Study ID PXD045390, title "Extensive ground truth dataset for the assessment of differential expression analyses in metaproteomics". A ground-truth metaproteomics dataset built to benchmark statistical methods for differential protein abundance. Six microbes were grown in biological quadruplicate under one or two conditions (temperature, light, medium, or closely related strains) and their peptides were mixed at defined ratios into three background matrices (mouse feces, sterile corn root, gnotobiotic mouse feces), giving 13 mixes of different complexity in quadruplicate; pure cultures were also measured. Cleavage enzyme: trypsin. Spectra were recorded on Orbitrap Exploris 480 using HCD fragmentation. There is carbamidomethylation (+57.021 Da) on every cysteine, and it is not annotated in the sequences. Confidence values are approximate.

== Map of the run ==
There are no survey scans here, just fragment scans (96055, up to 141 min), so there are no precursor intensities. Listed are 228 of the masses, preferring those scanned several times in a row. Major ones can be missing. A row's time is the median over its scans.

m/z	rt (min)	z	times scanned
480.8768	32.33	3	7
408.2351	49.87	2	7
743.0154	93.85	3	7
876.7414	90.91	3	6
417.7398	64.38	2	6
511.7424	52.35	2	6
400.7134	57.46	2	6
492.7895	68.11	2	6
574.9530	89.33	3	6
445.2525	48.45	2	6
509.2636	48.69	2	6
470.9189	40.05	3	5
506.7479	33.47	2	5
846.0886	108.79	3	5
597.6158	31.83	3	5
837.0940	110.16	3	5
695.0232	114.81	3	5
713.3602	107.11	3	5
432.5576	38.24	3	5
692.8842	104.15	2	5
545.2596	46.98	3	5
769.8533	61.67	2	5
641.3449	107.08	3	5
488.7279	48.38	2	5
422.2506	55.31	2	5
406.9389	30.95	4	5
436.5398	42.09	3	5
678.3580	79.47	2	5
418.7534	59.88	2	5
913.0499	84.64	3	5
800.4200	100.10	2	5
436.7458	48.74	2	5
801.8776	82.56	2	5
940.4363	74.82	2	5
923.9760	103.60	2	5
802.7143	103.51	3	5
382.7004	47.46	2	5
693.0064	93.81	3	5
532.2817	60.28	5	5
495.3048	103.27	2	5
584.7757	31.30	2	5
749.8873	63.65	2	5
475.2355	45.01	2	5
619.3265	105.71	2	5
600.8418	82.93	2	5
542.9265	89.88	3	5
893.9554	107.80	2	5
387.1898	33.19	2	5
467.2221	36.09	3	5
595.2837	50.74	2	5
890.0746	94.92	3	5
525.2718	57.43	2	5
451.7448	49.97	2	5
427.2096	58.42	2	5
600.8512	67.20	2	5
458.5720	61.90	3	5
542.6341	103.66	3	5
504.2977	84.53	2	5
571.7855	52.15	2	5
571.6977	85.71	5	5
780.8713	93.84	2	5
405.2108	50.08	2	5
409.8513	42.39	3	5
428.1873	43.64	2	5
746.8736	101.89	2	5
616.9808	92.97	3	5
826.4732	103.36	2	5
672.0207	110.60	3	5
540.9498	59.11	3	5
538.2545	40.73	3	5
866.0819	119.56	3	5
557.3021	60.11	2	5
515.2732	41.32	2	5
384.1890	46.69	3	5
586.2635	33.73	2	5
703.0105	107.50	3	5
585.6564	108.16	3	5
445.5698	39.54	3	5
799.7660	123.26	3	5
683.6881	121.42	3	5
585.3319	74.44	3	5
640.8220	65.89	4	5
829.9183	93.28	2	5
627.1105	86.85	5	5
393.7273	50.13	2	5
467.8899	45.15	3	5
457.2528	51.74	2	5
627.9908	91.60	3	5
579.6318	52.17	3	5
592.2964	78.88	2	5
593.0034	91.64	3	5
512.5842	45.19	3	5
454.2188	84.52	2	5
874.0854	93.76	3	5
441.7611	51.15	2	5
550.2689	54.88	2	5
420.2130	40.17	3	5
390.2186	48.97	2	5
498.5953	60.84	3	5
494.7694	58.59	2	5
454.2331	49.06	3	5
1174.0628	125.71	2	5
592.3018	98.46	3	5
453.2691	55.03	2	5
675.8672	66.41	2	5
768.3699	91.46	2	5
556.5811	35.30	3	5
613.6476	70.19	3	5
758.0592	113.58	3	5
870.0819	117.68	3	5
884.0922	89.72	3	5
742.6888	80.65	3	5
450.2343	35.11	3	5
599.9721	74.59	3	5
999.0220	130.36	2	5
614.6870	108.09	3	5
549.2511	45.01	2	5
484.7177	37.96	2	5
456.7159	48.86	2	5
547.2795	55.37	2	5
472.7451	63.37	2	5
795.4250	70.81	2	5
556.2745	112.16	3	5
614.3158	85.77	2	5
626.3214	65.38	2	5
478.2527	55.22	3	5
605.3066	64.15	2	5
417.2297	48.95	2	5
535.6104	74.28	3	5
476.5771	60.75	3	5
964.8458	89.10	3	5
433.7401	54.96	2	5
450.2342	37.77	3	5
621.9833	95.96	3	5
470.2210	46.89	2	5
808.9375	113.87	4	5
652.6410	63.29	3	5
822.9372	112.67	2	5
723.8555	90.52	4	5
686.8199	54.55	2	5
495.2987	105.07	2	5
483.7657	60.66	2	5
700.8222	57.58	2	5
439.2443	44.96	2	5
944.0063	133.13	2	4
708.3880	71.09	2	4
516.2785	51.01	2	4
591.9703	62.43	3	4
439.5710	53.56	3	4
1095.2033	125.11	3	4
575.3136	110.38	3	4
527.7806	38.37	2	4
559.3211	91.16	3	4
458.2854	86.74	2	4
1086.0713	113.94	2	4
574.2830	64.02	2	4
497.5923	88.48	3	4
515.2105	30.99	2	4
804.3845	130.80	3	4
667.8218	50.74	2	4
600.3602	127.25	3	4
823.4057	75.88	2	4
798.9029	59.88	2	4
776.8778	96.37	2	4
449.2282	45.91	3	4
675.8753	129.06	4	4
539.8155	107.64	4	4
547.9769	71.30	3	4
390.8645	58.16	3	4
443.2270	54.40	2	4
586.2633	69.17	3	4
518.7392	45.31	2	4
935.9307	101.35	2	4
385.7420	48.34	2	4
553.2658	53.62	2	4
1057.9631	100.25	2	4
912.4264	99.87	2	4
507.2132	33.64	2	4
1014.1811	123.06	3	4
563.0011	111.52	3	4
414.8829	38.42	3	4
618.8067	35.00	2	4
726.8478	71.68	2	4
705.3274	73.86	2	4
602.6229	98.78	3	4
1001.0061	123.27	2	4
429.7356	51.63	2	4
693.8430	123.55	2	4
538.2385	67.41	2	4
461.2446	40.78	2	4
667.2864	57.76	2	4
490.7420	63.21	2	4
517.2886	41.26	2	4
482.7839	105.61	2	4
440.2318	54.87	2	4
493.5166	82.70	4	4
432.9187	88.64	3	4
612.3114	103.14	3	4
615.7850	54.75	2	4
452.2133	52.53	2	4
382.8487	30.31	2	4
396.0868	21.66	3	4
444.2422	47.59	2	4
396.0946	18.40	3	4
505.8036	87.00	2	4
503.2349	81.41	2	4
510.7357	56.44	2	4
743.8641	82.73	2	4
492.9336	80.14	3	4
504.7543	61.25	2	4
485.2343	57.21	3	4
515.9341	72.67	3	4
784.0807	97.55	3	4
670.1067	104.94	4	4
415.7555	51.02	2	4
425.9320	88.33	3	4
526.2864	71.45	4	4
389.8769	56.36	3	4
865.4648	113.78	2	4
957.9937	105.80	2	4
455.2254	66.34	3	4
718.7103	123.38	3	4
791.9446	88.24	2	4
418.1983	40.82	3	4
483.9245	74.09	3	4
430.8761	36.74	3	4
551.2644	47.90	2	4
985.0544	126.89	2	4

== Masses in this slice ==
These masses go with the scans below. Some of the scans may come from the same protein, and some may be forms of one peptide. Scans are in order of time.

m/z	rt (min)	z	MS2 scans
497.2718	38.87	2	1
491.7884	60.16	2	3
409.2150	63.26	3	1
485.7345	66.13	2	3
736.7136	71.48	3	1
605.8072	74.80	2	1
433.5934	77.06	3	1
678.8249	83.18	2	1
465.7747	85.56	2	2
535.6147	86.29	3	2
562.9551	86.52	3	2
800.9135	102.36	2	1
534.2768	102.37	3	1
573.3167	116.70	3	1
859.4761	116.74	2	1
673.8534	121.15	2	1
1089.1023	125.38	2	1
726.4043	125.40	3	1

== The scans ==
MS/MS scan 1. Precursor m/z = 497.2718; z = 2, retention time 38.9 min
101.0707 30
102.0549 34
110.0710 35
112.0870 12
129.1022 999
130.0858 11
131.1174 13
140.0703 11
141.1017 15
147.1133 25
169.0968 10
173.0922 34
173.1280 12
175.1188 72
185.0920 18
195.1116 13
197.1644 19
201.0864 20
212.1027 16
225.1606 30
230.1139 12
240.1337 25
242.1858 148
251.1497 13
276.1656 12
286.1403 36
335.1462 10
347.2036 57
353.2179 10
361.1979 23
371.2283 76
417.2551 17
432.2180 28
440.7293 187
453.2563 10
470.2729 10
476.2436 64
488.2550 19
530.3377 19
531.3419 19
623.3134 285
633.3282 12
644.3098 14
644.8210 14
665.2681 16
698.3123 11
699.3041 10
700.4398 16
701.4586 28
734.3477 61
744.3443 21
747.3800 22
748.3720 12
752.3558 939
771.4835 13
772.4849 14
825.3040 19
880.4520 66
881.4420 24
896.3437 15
Proposed peptide: LKEFEATR
Assignment confidence: 0.99
Source protein: Cyclopropane-fatty-acyl-phospholipid synthase (cfa2, Q1MKQ4, Rhizobium johnstonii)
Interpreted peaks: 102.0549: E immonium, 112.0870: R-17 immonium, 173.0922: internal AT, 175.1188: y1, 201.0864: internal EA, 225.1606: b2-17, 230.1139: y4-17^2, 242.1858: b2, 276.1656: y2, 347.2036: y3, 353.2179: b3-18, 371.2283: b3, 432.2180: y7-17^2, 440.7293: y7^2, 476.2436: y4, 623.3134: y5, 734.3477: y6-18, 752.3558: y6, 880.4520: y7

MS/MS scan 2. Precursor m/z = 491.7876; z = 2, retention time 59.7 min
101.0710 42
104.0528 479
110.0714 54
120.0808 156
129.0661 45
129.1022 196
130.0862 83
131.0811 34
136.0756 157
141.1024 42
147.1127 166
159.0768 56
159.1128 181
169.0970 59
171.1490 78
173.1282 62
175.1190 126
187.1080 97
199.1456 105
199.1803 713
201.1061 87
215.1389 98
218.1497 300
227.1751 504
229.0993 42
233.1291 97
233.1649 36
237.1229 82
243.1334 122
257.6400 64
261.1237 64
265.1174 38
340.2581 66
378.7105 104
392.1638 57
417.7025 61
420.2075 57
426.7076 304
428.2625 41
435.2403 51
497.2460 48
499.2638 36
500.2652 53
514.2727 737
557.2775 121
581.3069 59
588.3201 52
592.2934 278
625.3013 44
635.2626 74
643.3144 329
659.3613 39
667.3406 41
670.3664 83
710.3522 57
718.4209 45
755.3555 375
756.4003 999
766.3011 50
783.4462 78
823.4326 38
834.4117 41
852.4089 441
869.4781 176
Proposed peptide: LLLEPNQR
Assignment confidence: 0.98
Source protein: Cyclopropane-fatty-acyl-phospholipid synthase (cfa2, Q1MKQ4, Rhizobium johnstonii)
Interpreted peaks: 101.0710: Q immonium, 175.1190: y1, 199.1803: a2, 215.1389: internal LE-28, 227.1751: b2, 243.1334: internal LE, 257.6400: y4^2, 340.2581: b3, 435.2403: y7^2, 497.2460: y4-17, 514.2727: y4, 625.3013: y5-18, 643.3144: y5, 756.4003: y6, 869.4781: y7

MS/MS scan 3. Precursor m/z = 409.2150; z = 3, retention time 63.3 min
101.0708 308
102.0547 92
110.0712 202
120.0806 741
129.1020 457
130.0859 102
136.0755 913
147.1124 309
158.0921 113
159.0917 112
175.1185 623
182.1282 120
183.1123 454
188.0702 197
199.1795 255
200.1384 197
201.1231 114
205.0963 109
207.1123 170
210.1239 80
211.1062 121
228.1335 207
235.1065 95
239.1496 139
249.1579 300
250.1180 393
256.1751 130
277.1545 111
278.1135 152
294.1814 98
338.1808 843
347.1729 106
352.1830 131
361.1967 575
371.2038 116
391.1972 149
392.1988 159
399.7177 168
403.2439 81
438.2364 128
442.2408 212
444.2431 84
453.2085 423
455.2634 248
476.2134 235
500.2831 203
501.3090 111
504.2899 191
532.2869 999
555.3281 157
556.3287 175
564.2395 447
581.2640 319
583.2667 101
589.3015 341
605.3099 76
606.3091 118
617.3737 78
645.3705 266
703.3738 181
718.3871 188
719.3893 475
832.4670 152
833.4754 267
Proposed peptide: VRFELQDYR
Assignment confidence: 0.98
Source protein: Cyclopropane-fatty-acyl-phospholipid synthase (cfa2, Q1MKQ4, Rhizobium johnstonii)
Interpreted peaks: 101.0708: Q immonium, 102.0547: E immonium, 120.0806: b2-17^2, 136.0755: Y immonium, 158.0921: y1-17, 175.1185: y1, 239.1496: b2-17, 256.1751: b2, 338.1808: y2, 403.2439: b3, 453.2085: y3, 504.2899: a4, 532.2869: b4, 564.2395: y4-17, 581.2640: y4, 617.3737: a5, 645.3705: b5
Probably co-isolated: INYLYLAHSK, 3+, precursor 407.89. Ions: 147.1124: y1, 228.1335: b2, 371.2038: y3, 391.1972: b3, 442.2408: y4, 718.3871: y6

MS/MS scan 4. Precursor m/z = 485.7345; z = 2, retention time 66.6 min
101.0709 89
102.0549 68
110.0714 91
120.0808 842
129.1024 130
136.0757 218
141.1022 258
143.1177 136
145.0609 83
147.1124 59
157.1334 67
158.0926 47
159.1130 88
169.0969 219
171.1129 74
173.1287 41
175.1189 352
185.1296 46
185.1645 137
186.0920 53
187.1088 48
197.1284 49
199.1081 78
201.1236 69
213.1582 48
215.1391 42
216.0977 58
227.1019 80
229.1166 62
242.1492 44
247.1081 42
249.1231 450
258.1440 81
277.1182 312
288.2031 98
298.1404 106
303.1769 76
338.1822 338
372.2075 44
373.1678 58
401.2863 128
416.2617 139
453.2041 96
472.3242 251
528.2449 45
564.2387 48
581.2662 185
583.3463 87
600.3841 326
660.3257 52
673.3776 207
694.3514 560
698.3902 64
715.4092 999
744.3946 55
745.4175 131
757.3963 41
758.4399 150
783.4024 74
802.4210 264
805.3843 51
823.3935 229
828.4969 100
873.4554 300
Against scan 3, this peptide measures about 255.17 Da lighter. The peaks in common include that scan's y1, y2, y3 and y4. Shifted by that mass: that scan's b4 to 277.1182 (b2 here).
Proposed peptide: FELQDYR
Assignment confidence: 0.99
Source protein: Cyclopropane-fatty-acyl-phospholipid synthase (cfa2, Q1MKQ4, Rhizobium johnstonii)
Interpreted peaks: 101.0709: Q immonium, 102.0549: E immonium, 120.0808: F immonium, 136.0757: Y immonium, 158.0926: y1-17, 175.1189: y1, 249.1231: a2, 277.1182: b2, 338.1822: y2, 453.2041: y3, 564.2387: y4-17, 581.2662: y4, 694.3514: y5, 805.3843: y6-18, 823.3935: y6

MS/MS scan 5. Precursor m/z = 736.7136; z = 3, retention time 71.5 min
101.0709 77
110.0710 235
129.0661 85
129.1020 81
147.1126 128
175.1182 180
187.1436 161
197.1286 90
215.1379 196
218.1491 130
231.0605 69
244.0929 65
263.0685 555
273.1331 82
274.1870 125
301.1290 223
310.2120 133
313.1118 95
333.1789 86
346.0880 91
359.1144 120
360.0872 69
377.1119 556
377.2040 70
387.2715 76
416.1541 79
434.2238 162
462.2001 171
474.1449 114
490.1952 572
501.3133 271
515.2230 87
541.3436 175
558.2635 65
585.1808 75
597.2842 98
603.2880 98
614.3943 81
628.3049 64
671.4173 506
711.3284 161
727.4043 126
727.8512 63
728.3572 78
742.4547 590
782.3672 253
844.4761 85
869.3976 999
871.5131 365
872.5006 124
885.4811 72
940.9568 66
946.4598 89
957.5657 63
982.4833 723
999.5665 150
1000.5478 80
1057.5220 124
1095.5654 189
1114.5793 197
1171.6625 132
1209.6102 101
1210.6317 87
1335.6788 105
Proposed peptide: LTLANGETHTIGDGTGEPVVAR
Assignment confidence: 0.90
Source protein: Cyclopropane-fatty-acyl-phospholipid synthase (cfa2, Q1MKQ4, Rhizobium johnstonii)
Interpreted peaks: 110.0710: H immonium, 175.1182: y1, 187.1436: a2, 197.1286: b2-18, 215.1379: b2, 310.2120: b3-18, 541.3436: y5, 727.4043: y7, 885.4811: y9, 940.9568: y19^2, 982.4833: y10-18, 1057.5220: y11
Probably co-isolated: M[Oxidation]DNLLSANYTDAK, 2+, precursor 736.34. Ions: 147.1126: y1, 218.1491: y2, 263.0685: b2, 377.1119: b3, 434.2238: y4, 490.1952: b4, 597.2842: y5, 711.3284: y6, 782.3672: y7, 869.3976: y8, 1095.5654: y10, 1209.6102: y11

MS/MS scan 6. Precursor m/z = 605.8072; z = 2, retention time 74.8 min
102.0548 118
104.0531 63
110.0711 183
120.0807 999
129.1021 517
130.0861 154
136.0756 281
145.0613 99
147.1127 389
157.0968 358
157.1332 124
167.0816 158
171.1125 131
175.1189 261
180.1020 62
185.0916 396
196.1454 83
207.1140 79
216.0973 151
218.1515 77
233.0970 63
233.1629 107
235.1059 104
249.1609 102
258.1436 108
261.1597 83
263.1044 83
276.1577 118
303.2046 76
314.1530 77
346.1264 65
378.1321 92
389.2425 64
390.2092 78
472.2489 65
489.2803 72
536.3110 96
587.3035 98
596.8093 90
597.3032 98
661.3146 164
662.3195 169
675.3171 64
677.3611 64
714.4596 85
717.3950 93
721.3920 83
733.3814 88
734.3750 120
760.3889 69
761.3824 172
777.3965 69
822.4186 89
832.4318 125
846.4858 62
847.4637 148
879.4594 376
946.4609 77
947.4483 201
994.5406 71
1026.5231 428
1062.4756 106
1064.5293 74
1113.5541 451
Proposed peptide: PSFGTNAFIEK
Assignment confidence: 0.99
Source protein: Cyclopropane-fatty-acyl-phospholipid synthase (cfa2, Q1MKQ4, Rhizobium johnstonii)
Interpreted peaks: 102.0548: E immonium, 120.0807: F immonium, 129.1021: y1-18, 130.0861: y1-17, 147.1127: y1, 157.0968: a2, 167.0816: b2-18, 185.0916: b2, 216.0973: internal TN, 258.1436: y2-18, 261.1597: internal FI, 276.1577: y2, 314.1530: b3-18, 389.2425: y3, 536.3110: y4, 596.8093: precursor-18^2, 597.3032: precursor-17^2, 675.3171: b7, 721.3920: y6, 879.4594: y8, 1026.5231: y9, 1113.5541: y10

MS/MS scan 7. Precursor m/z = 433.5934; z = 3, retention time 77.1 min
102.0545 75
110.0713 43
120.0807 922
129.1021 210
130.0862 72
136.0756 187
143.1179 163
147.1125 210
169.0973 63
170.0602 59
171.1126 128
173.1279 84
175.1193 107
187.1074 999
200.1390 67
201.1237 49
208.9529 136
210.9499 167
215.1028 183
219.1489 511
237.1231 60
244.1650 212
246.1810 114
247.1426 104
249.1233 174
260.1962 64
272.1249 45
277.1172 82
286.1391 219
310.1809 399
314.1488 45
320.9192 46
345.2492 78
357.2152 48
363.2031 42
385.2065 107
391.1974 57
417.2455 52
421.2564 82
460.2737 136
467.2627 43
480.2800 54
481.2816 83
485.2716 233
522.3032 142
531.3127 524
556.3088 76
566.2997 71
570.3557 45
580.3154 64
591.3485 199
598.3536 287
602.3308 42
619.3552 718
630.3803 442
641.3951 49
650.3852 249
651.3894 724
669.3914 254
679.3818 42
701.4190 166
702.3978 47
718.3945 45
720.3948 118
Proposed peptide: no confident match

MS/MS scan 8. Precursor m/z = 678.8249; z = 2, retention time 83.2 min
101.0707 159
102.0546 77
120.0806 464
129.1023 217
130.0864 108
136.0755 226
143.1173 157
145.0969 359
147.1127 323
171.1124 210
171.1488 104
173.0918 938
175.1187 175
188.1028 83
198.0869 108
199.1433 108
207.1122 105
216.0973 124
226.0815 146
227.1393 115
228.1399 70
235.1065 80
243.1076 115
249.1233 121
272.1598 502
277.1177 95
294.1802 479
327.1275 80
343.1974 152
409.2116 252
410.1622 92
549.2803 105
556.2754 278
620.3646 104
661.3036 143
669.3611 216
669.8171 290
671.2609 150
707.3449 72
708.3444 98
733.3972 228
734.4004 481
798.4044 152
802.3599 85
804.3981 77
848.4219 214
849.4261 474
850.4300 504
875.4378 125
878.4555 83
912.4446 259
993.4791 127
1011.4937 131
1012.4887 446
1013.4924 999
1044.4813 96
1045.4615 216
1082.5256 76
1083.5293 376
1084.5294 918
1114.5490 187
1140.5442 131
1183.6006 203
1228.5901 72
Proposed peptide: QNTTNEIFDFK
Assignment confidence: 0.99
Source protein: Cyclopropane-fatty-acyl-phospholipid synthase (cfa2, Q1MKQ4, Rhizobium johnstonii)
Interpreted peaks: 101.0707: a1, 102.0546: E immonium, 120.0806: F immonium, 129.1023: y1-18, 130.0864: y1-17, 147.1127: y1, 226.0815: b2-17, 243.1076: b2, 294.1802: y2, 327.1275: b3-17, 409.2116: y3, 556.2754: y4, 669.3611: y5, 669.8171: precursor-18^2, 671.2609: b6-17, 798.4044: y6, 912.4446: y7, 1013.4924: y8, 1045.4615: b9-18, 1114.5490: y9, 1228.5901: y10
Probably co-isolated: TAVAYDGGPISFR, 2+, precursor 677.34. Ions: 173.0918: b2, 175.1187: y1, 272.1598: b3, 343.1974: b4, 733.3972: y7, 848.4219: y8, 1011.4937: y9, 1082.5256: y10

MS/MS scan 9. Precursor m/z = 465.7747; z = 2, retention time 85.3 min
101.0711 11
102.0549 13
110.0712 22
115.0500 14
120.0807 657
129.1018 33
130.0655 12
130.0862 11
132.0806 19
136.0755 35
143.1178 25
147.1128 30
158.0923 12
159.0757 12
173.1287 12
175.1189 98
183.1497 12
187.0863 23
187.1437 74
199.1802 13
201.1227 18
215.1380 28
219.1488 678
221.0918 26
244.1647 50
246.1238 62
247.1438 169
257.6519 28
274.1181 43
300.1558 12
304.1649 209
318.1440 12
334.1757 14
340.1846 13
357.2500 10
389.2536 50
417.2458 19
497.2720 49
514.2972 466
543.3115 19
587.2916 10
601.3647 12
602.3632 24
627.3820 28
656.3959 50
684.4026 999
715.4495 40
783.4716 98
Proposed peptide: FVGLPLER
Assignment confidence: 0.99
Source protein: Transcriptional regulator (RL1105, Q1MKA4, Rhizobium johnstonii)
Interpreted peaks: 102.0549: E immonium, 120.0807: F immonium, 158.0923: y1-17, 175.1189: y1, 219.1488: a2, 247.1438: b2, 257.6519: y4^2, 304.1649: b3, 340.1846: internal PLE, 389.2536: a4, 417.2458: b4, 497.2720: y4-17, 514.2972: b5, 627.3820: b6, 684.4026: y6, 783.4716: y7

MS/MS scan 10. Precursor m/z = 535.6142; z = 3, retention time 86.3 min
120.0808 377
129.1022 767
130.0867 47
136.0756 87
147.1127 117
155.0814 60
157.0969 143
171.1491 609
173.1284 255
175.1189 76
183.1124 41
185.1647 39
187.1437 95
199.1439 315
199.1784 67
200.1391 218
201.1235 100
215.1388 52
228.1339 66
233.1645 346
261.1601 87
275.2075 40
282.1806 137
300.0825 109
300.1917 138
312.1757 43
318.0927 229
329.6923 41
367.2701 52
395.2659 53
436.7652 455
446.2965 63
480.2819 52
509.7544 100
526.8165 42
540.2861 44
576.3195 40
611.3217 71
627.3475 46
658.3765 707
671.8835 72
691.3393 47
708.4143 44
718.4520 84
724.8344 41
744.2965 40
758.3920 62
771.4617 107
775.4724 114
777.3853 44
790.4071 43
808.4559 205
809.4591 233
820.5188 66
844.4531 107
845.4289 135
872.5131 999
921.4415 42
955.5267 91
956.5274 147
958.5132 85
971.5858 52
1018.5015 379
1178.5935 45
Proposed peptide: NLAQGYLSFAVEHR
Assignment confidence: 0.90
Source protein: Transcriptional regulator (RL1105, Q1MKA4, Rhizobium johnstonii)
Interpreted peaks: 120.0808: F immonium, 136.0756: Y immonium, 175.1189: y1, 200.1391: a2, 228.1339: b2, 312.1757: y2, 540.2861: y4, 611.3217: y5, 758.3920: y6, 845.4289: y7, 958.5132: y8, 1178.5935: y10
Probably co-isolated: VVTIPDVSIK, 2+, precursor 535.83. Ions: 147.1127: y1, 199.1439: b2, 300.1917: b3, 446.2965: y4, 658.3765: y6, 771.4617: y7, 872.5131: y8

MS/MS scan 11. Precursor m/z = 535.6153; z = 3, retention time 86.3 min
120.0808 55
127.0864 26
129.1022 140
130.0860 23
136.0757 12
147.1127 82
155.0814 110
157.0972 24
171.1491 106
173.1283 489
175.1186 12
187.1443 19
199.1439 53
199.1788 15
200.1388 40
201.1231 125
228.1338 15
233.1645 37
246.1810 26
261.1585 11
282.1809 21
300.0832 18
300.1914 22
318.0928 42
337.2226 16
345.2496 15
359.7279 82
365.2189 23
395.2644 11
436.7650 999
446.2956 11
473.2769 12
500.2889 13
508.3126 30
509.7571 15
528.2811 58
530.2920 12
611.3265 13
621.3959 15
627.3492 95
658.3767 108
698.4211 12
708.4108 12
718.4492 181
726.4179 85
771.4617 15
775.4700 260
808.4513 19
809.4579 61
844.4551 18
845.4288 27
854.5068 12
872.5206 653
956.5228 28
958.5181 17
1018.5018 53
The same precursor as scan 10 and at about the same time. The peaks in common include scan 10's b2, y1, y5, y7 and y8.
Proposed peptide: NLAQGYLSFAVEHR
Assignment confidence: 0.90
Source protein: Transcriptional regulator (RL1105, Q1MKA4, Rhizobium johnstonii)
Interpreted peaks: 120.0808: F immonium, 136.0757: Y immonium, 175.1186: y1, 200.1388: a2, 228.1338: b2, 611.3265: y5, 845.4288: y7, 958.5181: y8
Probably co-isolated: VVTIPDVSIK, 2+, precursor 535.83. Ions: 147.1127: y1, 199.1439: b2, 300.1914: b3, 446.2956: y4, 658.3767: y6, 771.4617: y7

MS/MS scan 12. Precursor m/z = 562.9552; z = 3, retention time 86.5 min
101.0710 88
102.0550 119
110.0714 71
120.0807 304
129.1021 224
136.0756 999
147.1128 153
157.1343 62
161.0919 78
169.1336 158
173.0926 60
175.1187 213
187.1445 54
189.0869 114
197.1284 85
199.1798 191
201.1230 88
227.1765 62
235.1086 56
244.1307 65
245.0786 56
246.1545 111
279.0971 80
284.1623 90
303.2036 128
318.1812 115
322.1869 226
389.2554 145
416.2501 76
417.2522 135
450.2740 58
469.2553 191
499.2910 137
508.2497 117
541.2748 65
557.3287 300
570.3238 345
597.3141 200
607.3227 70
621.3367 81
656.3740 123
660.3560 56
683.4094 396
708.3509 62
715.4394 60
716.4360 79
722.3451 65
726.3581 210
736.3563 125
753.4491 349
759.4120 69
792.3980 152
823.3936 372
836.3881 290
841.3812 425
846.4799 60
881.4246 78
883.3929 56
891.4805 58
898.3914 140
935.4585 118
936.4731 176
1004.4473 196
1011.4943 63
Proposed peptide: KAEAVALYDEQFFR
Assignment confidence: 0.99
Source protein: Cyclopropane-fatty-acyl-phospholipid synthase (cfa2, Q1MKQ4, Rhizobium johnstonii)
Interpreted peaks: 101.0710: Q immonium, 102.0550: E immonium, 120.0807: F immonium, 136.0756: Y immonium, 175.1187: y1, 245.0786: internal DE, 279.0971: internal YD, 322.1869: y2, 469.2553: y3, 499.2910: b5, 570.3238: b6, 597.3141: y4, 683.4094: b7, 708.3509: y5-18, 726.3581: y5, 841.3812: y6, 1004.4473: y7
Probably co-isolated: DGVLHAENVPVPEIAK, 3+, precursor 563.31. Ions: 147.1128: y1, 557.3287: y5, 722.3451: b7, 753.4491: y7, 836.3881: b8, 935.4585: b9

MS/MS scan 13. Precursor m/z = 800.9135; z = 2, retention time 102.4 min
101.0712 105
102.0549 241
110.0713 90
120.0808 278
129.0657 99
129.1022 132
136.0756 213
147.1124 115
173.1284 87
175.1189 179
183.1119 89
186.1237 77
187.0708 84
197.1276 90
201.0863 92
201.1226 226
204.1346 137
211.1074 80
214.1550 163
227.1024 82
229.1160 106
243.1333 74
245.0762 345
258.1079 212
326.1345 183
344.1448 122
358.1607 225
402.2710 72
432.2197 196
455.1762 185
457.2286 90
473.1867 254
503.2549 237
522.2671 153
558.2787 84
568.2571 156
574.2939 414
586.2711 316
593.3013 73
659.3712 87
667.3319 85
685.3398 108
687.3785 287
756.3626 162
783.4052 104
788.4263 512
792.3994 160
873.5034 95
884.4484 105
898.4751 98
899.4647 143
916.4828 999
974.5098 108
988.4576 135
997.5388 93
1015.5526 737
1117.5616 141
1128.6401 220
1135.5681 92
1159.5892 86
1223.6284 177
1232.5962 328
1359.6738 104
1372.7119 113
Proposed peptide: EVDELVQTIAAGAER
Assignment confidence: 0.99
Source protein: Transcriptional regulator (RL1105, Q1MKA4, Rhizobium johnstonii)
Interpreted peaks: 101.0712: Q immonium, 102.0549: a1, 129.0657: internal AG, 175.1189: y1, 201.0863: internal AE, 201.1226: a2, 211.1074: b2-18, 229.1160: b2, 243.1333: internal EL, 245.0762: internal DE, 258.1079: internal GAE, 326.1345: b3-18, 344.1448: b3, 358.1607: internal DEL, 432.2197: y4, 455.1762: b4-18, 457.2286: internal VDEL, 473.1867: b4, 503.2549: y5, 558.2787: a5, 568.2571: b5-18, 574.2939: y6, 586.2711: b5, 667.3319: b6-18, 685.3398: b6, 687.3785: y7, 788.4263: y8, 792.3994: precursor-17^2, 898.4751: y9-18, 899.4647: y9-17, 916.4828: y9, 997.5388: y10-18, 1015.5526: y10, 1128.6401: y11, 1372.7119: y13

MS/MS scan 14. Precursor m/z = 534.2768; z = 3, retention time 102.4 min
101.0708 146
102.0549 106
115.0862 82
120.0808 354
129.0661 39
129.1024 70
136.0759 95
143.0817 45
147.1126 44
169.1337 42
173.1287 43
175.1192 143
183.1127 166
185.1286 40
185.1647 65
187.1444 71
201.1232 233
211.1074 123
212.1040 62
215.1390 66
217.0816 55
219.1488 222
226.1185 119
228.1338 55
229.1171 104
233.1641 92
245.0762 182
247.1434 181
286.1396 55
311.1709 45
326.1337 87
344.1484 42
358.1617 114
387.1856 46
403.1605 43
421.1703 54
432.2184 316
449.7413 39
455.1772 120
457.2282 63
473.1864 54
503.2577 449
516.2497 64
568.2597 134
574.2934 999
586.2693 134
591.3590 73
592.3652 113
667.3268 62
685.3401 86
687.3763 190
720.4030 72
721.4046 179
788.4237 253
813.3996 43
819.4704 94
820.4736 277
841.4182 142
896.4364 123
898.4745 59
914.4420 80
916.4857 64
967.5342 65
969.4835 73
The same neutral mass as scan 13, at another charge and at about the same time. The peaks in common include that scan's b6, y1, y4, y5, y6, y7, y8 and y9.
Proposed peptide: EVDELVQTIAAGAER
Assignment confidence: 0.99
Source protein: Transcriptional regulator (RL1105, Q1MKA4, Rhizobium johnstonii)
Interpreted peaks: 101.0708: Q immonium, 102.0549: a1, 115.0862: internal AA-28, 129.0661: internal AG, 143.0817: internal AA, 175.1192: y1, 185.1286: internal IA, 187.1444: internal TI-28, 201.1232: a2, 211.1074: b2-18, 215.1390: internal TI, 217.0816: internal DE-28, 228.1338: internal VQ, 229.1171: b2, 245.0762: internal DE, 326.1337: b3-18, 344.1484: b3, 358.1617: internal DEL, 432.2184: y4, 449.7413: y9-18^2, 455.1772: b4-18, 457.2282: internal VDEL, 473.1864: b4, 503.2577: y5, 568.2597: b5-18, 574.2934: y6, 586.2693: b5, 667.3268: b6-18, 685.3401: b6, 687.3763: y7, 788.4237: y8, 813.3996: b7, 896.4364: b8-18, 898.4745: y9-18, 914.4420: b8, 916.4857: y9

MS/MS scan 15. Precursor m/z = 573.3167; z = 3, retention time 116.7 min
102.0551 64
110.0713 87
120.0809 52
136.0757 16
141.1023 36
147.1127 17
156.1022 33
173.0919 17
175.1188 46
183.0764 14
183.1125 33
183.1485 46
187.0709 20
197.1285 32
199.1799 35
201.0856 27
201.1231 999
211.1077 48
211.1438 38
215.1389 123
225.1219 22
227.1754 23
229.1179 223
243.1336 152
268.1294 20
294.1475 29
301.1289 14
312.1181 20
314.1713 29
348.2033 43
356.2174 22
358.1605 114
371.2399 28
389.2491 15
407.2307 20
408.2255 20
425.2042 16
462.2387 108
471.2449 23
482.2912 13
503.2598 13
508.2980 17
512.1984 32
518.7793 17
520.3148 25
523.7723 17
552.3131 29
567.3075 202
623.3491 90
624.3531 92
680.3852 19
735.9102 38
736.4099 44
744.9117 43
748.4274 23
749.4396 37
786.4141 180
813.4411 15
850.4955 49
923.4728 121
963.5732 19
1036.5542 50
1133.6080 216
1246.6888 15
Proposed peptide: DIEILPLHYAYTLR as its M+1 isotope
Assignment confidence: 0.99
Source protein: Cyclopropane-fatty-acyl-phospholipid synthase (cfa2, Q1MKQ4, Rhizobium johnstonii)
Interpreted peaks: 102.0551: E immonium, 110.0713: H immonium, 136.0757: Y immonium, 175.1188: y1, 183.1485: internal LP-28, 197.1285: internal TL-18, 199.1799: internal IL-28, 201.1231: a2, 211.1077: b2-18, 211.1438: internal LP, 215.1389: internal TL, 225.1219: internal IE-18, 227.1754: internal IL, 229.1179: b2, 243.1336: internal IE, 301.1289: internal HY, 348.2033: internal PLH, 356.2174: internal IEI, 358.1605: b3, 371.2399: y3-18, 389.2491: y3, 462.2387: y7^2, 471.2449: b4, 518.7793: y8^2, 552.3131: y4, 567.3075: y9^2, 623.3491: y5, 624.3531: y5 iso1, 680.3852: y11^2, 735.9102: y12-18^2, 736.4099: y12-18^2 iso1, 744.9117: y12^2, 786.4141: y6, 923.4728: y7, 1036.5542: y8, 1133.6080: y9, 1246.6888: y10

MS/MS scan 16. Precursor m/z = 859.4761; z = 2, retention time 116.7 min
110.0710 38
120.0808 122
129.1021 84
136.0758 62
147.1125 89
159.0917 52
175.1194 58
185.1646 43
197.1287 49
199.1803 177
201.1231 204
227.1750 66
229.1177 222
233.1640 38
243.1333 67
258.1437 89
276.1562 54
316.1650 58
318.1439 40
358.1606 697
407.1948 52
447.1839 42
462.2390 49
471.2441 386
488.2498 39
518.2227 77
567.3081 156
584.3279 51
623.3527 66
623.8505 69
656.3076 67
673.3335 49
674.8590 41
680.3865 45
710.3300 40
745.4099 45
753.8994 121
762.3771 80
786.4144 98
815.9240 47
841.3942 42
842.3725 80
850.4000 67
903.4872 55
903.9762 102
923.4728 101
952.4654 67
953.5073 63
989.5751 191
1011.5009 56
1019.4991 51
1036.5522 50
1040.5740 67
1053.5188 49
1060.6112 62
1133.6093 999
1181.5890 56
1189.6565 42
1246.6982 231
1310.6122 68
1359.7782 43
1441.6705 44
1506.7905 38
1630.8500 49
Proposed peptide: DIEILPLHYAYTLR as its M+1 isotope
Assignment confidence: 0.99
Source protein: Cyclopropane-fatty-acyl-phospholipid synthase (cfa2, Q1MKQ4, Rhizobium johnstonii)
Interpreted peaks: 110.0710: H immonium, 136.0758: Y immonium, 175.1194: y1, 199.1803: internal IL-28, 201.1231: a2, 227.1750: internal IL, 229.1177: b2, 243.1333: internal IE, 358.1606: b3, 462.2390: y7^2, 471.2441: b4, 567.3081: y9^2, 584.3279: b5, 623.3527: y5, 623.8505: y10^2, 680.3865: y11^2, 786.4144: y6, 923.4728: y7, 1036.5522: y8, 1133.6093: y9, 1246.6982: y10, 1359.7782: y11

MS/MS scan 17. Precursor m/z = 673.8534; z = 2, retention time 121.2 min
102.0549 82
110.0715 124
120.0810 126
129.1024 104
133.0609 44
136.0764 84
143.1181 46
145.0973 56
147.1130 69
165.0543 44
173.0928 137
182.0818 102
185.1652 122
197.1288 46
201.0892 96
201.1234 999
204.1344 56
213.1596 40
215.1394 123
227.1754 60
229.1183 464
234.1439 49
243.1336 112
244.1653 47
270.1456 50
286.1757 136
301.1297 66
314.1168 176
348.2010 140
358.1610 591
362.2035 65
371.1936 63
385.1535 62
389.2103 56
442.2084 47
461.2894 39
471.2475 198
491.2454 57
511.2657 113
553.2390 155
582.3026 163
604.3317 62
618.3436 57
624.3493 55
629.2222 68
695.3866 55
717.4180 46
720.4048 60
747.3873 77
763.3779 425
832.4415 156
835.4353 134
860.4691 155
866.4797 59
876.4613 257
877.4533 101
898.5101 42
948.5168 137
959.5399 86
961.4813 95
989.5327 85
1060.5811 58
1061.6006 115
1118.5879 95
Proposed peptide: DIEILPLHYAY
Assignment confidence: 0.99
Source protein: Cyclopropane-fatty-acyl-phospholipid synthase (cfa2, Q1MKQ4, Rhizobium johnstonii)
Interpreted peaks: 102.0549: E immonium, 110.0715: H immonium, 136.0764: Y immonium, 182.0818: y1, 201.1234: a2, 215.1394: internal IE-28, 227.1754: internal IL, 229.1183: b2, 243.1336: internal IE, 301.1297: internal HY, 348.2010: internal PLH, 358.1610: b3, 461.2894: internal LPLH, 471.2475: b4, 511.2657: internal PLHY, 553.2390: y4, 582.3026: internal PLHYA, 763.3779: y6, 876.4613: y7, 1118.5879: y9

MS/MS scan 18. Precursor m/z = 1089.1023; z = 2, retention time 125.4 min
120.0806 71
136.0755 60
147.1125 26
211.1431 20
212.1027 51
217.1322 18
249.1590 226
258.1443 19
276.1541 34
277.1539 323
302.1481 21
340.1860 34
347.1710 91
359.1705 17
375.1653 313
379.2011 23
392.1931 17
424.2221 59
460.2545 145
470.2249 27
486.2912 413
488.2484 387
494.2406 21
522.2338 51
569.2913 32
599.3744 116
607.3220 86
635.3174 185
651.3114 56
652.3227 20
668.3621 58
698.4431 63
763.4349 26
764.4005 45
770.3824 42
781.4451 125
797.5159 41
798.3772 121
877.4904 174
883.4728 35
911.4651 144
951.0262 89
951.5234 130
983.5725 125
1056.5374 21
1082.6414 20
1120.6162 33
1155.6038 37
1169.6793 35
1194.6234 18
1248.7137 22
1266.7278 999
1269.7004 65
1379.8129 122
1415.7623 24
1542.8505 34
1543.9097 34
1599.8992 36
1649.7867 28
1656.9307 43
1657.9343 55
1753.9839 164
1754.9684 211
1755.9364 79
Proposed peptide: YIFPGGYIPSVGEVVLPLEK
Assignment confidence: 0.99
Source protein: Cyclopropane-fatty-acyl-phospholipid synthase (cfa2, Q1MKQ4, Rhizobium johnstonii)
Interpreted peaks: 120.0806: F immonium, 136.0755: Y immonium, 147.1125: y1, 211.1431: internal IP, 212.1027: internal PGG, 249.1590: a2, 258.1443: y2-18, 276.1541: y2, 277.1539: b2, 302.1481: internal FPG, 340.1860: internal PLE, 359.1705: internal FPGG, 375.1653: internal PGGY, 424.2221: b3, 470.2249: internal PSVGE, 486.2912: y4, 488.2484: internal PGGYI, 569.2913: internal PSVGEV, 599.3744: y5, 607.3220: a6, 635.3174: b6, 698.4431: y6, 763.4349: y14-17^2, 770.3824: a7, 797.5159: y7, 798.3772: b7, 877.4904: y17^2, 883.4728: a8, 911.4651: b8, 951.0262: y18^2, 951.5234: y18^2 iso1, 983.5725: y9, 1082.6414: y10, 1169.6793: y11, 1194.6234: b11, 1248.7137: y12-18, 1266.7278: y12, 1379.8129: y13, 1599.8992: y15, 1656.9307: y16, 1657.9343: y16 iso1, 1753.9839: y17

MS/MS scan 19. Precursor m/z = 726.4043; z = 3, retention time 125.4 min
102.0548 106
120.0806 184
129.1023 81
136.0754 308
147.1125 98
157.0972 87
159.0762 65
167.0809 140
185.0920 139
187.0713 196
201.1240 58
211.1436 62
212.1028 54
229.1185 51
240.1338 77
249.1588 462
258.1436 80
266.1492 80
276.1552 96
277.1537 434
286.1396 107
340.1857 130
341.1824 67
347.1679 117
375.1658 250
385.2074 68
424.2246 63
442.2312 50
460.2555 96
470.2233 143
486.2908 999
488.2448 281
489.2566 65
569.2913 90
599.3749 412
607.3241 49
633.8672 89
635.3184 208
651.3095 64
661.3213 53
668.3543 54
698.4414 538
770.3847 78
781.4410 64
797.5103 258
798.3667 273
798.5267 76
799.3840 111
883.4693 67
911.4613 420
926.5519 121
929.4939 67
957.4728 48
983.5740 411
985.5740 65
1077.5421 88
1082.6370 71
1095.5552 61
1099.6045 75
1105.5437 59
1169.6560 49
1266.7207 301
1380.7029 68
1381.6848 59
The same neutral mass as scan 18, in a different charge state and at about the same time. The peaks in common include scan 18's y2, y4, y5, y6, y7, y9, y10 and y12.
Proposed peptide: YIFPGGYIPSVGEVVLPLEK
Assignment confidence: 0.99
Source protein: Cyclopropane-fatty-acyl-phospholipid synthase (cfa2, Q1MKQ4, Rhizobium johnstonii)
Interpreted peaks: 102.0548: E immonium, 120.0806: F immonium, 129.1023: y1-18, 136.0754: Y immonium, 147.1125: y1, 157.0972: internal VG, 159.0762: internal GE-28, 167.0809: internal PS-18, 185.0920: internal PS, 187.0713: internal GE, 201.1240: internal EV-28, 211.1436: internal IP, 212.1028: internal PGG, 229.1185: internal EV, 249.1588: a2, 258.1436: y2-18, 276.1552: y2, 277.1537: b2, 286.1396: internal VGE, 340.1857: internal PLE, 341.1824: internal PSVG, 375.1658: internal PGGY, 385.2074: internal VGEV, 424.2246: b3, 470.2233: internal PSVGE, 486.2908: y4, 569.2913: internal PSVGEV, 599.3749: y5, 607.3241: a6, 633.8672: y12^2, 635.3184: b6, 698.4414: y6, 797.5103: y7, 883.4693: a8, 911.4613: b8, 926.5519: y8, 983.5740: y9, 1077.5421: b10-18, 1082.6370: y10, 1095.5552: b10, 1266.7207: y12

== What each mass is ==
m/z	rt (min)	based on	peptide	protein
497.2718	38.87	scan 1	LKEFEATR	cfa2
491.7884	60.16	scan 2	LLLEPNQR	cfa2
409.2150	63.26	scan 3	VRFELQDYR	cfa2
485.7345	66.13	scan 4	FELQDYR	cfa2
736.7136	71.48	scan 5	LTLANGETHTIGDGTGEPVVAR	cfa2
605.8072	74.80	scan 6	PSFGTNAFIEK	cfa2
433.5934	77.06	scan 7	unassigned	-
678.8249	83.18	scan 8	QNTTNEIFDFK	cfa2
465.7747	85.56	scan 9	FVGLPLER	Transcriptional regulator (Q1MKA4)
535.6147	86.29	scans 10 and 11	NLAQGYLSFAVEHR	Transcriptional regulator (Q1MKA4)
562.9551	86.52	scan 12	KAEAVALYDEQFFR	cfa2
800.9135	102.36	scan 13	EVDELVQTIAAGAER	Transcriptional regulator (Q1MKA4)
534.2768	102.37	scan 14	EVDELVQTIAAGAER	Transcriptional regulator (Q1MKA4)
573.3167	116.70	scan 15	DIEILPLHYAYTLR as its M+1 isotope	cfa2
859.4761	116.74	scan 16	DIEILPLHYAYTLR as its M+1 isotope	cfa2
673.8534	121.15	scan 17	DIEILPLHYAY	cfa2
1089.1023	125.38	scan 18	YIFPGGYIPSVGEVVLPLEK	cfa2
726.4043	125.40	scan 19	YIFPGGYIPSVGEVVLPLEK	cfa2

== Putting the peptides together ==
- Scans 1, 2, 3, 4, 5, 6, 8, 12, 15, 16, 17, 18 and 19: 11 peptides of Cyclopropane-fatty-acyl-phospholipid synthase (cfa2, Q1MKQ4, Rhizobium johnstonii). These scans cover residues 20-41, 84-94, 169-176, 226-234, 285-315, 322-335, 345-358 and 404-411 of its 419 residues.
- Scans 9, 10, 11, 13 and 14: 3 peptides of Transcriptional regulator (RL1105, Q1MKA4, Rhizobium johnstonii). These scans cover residues 90-103, 174-181 and 185-199 of its 201 residues.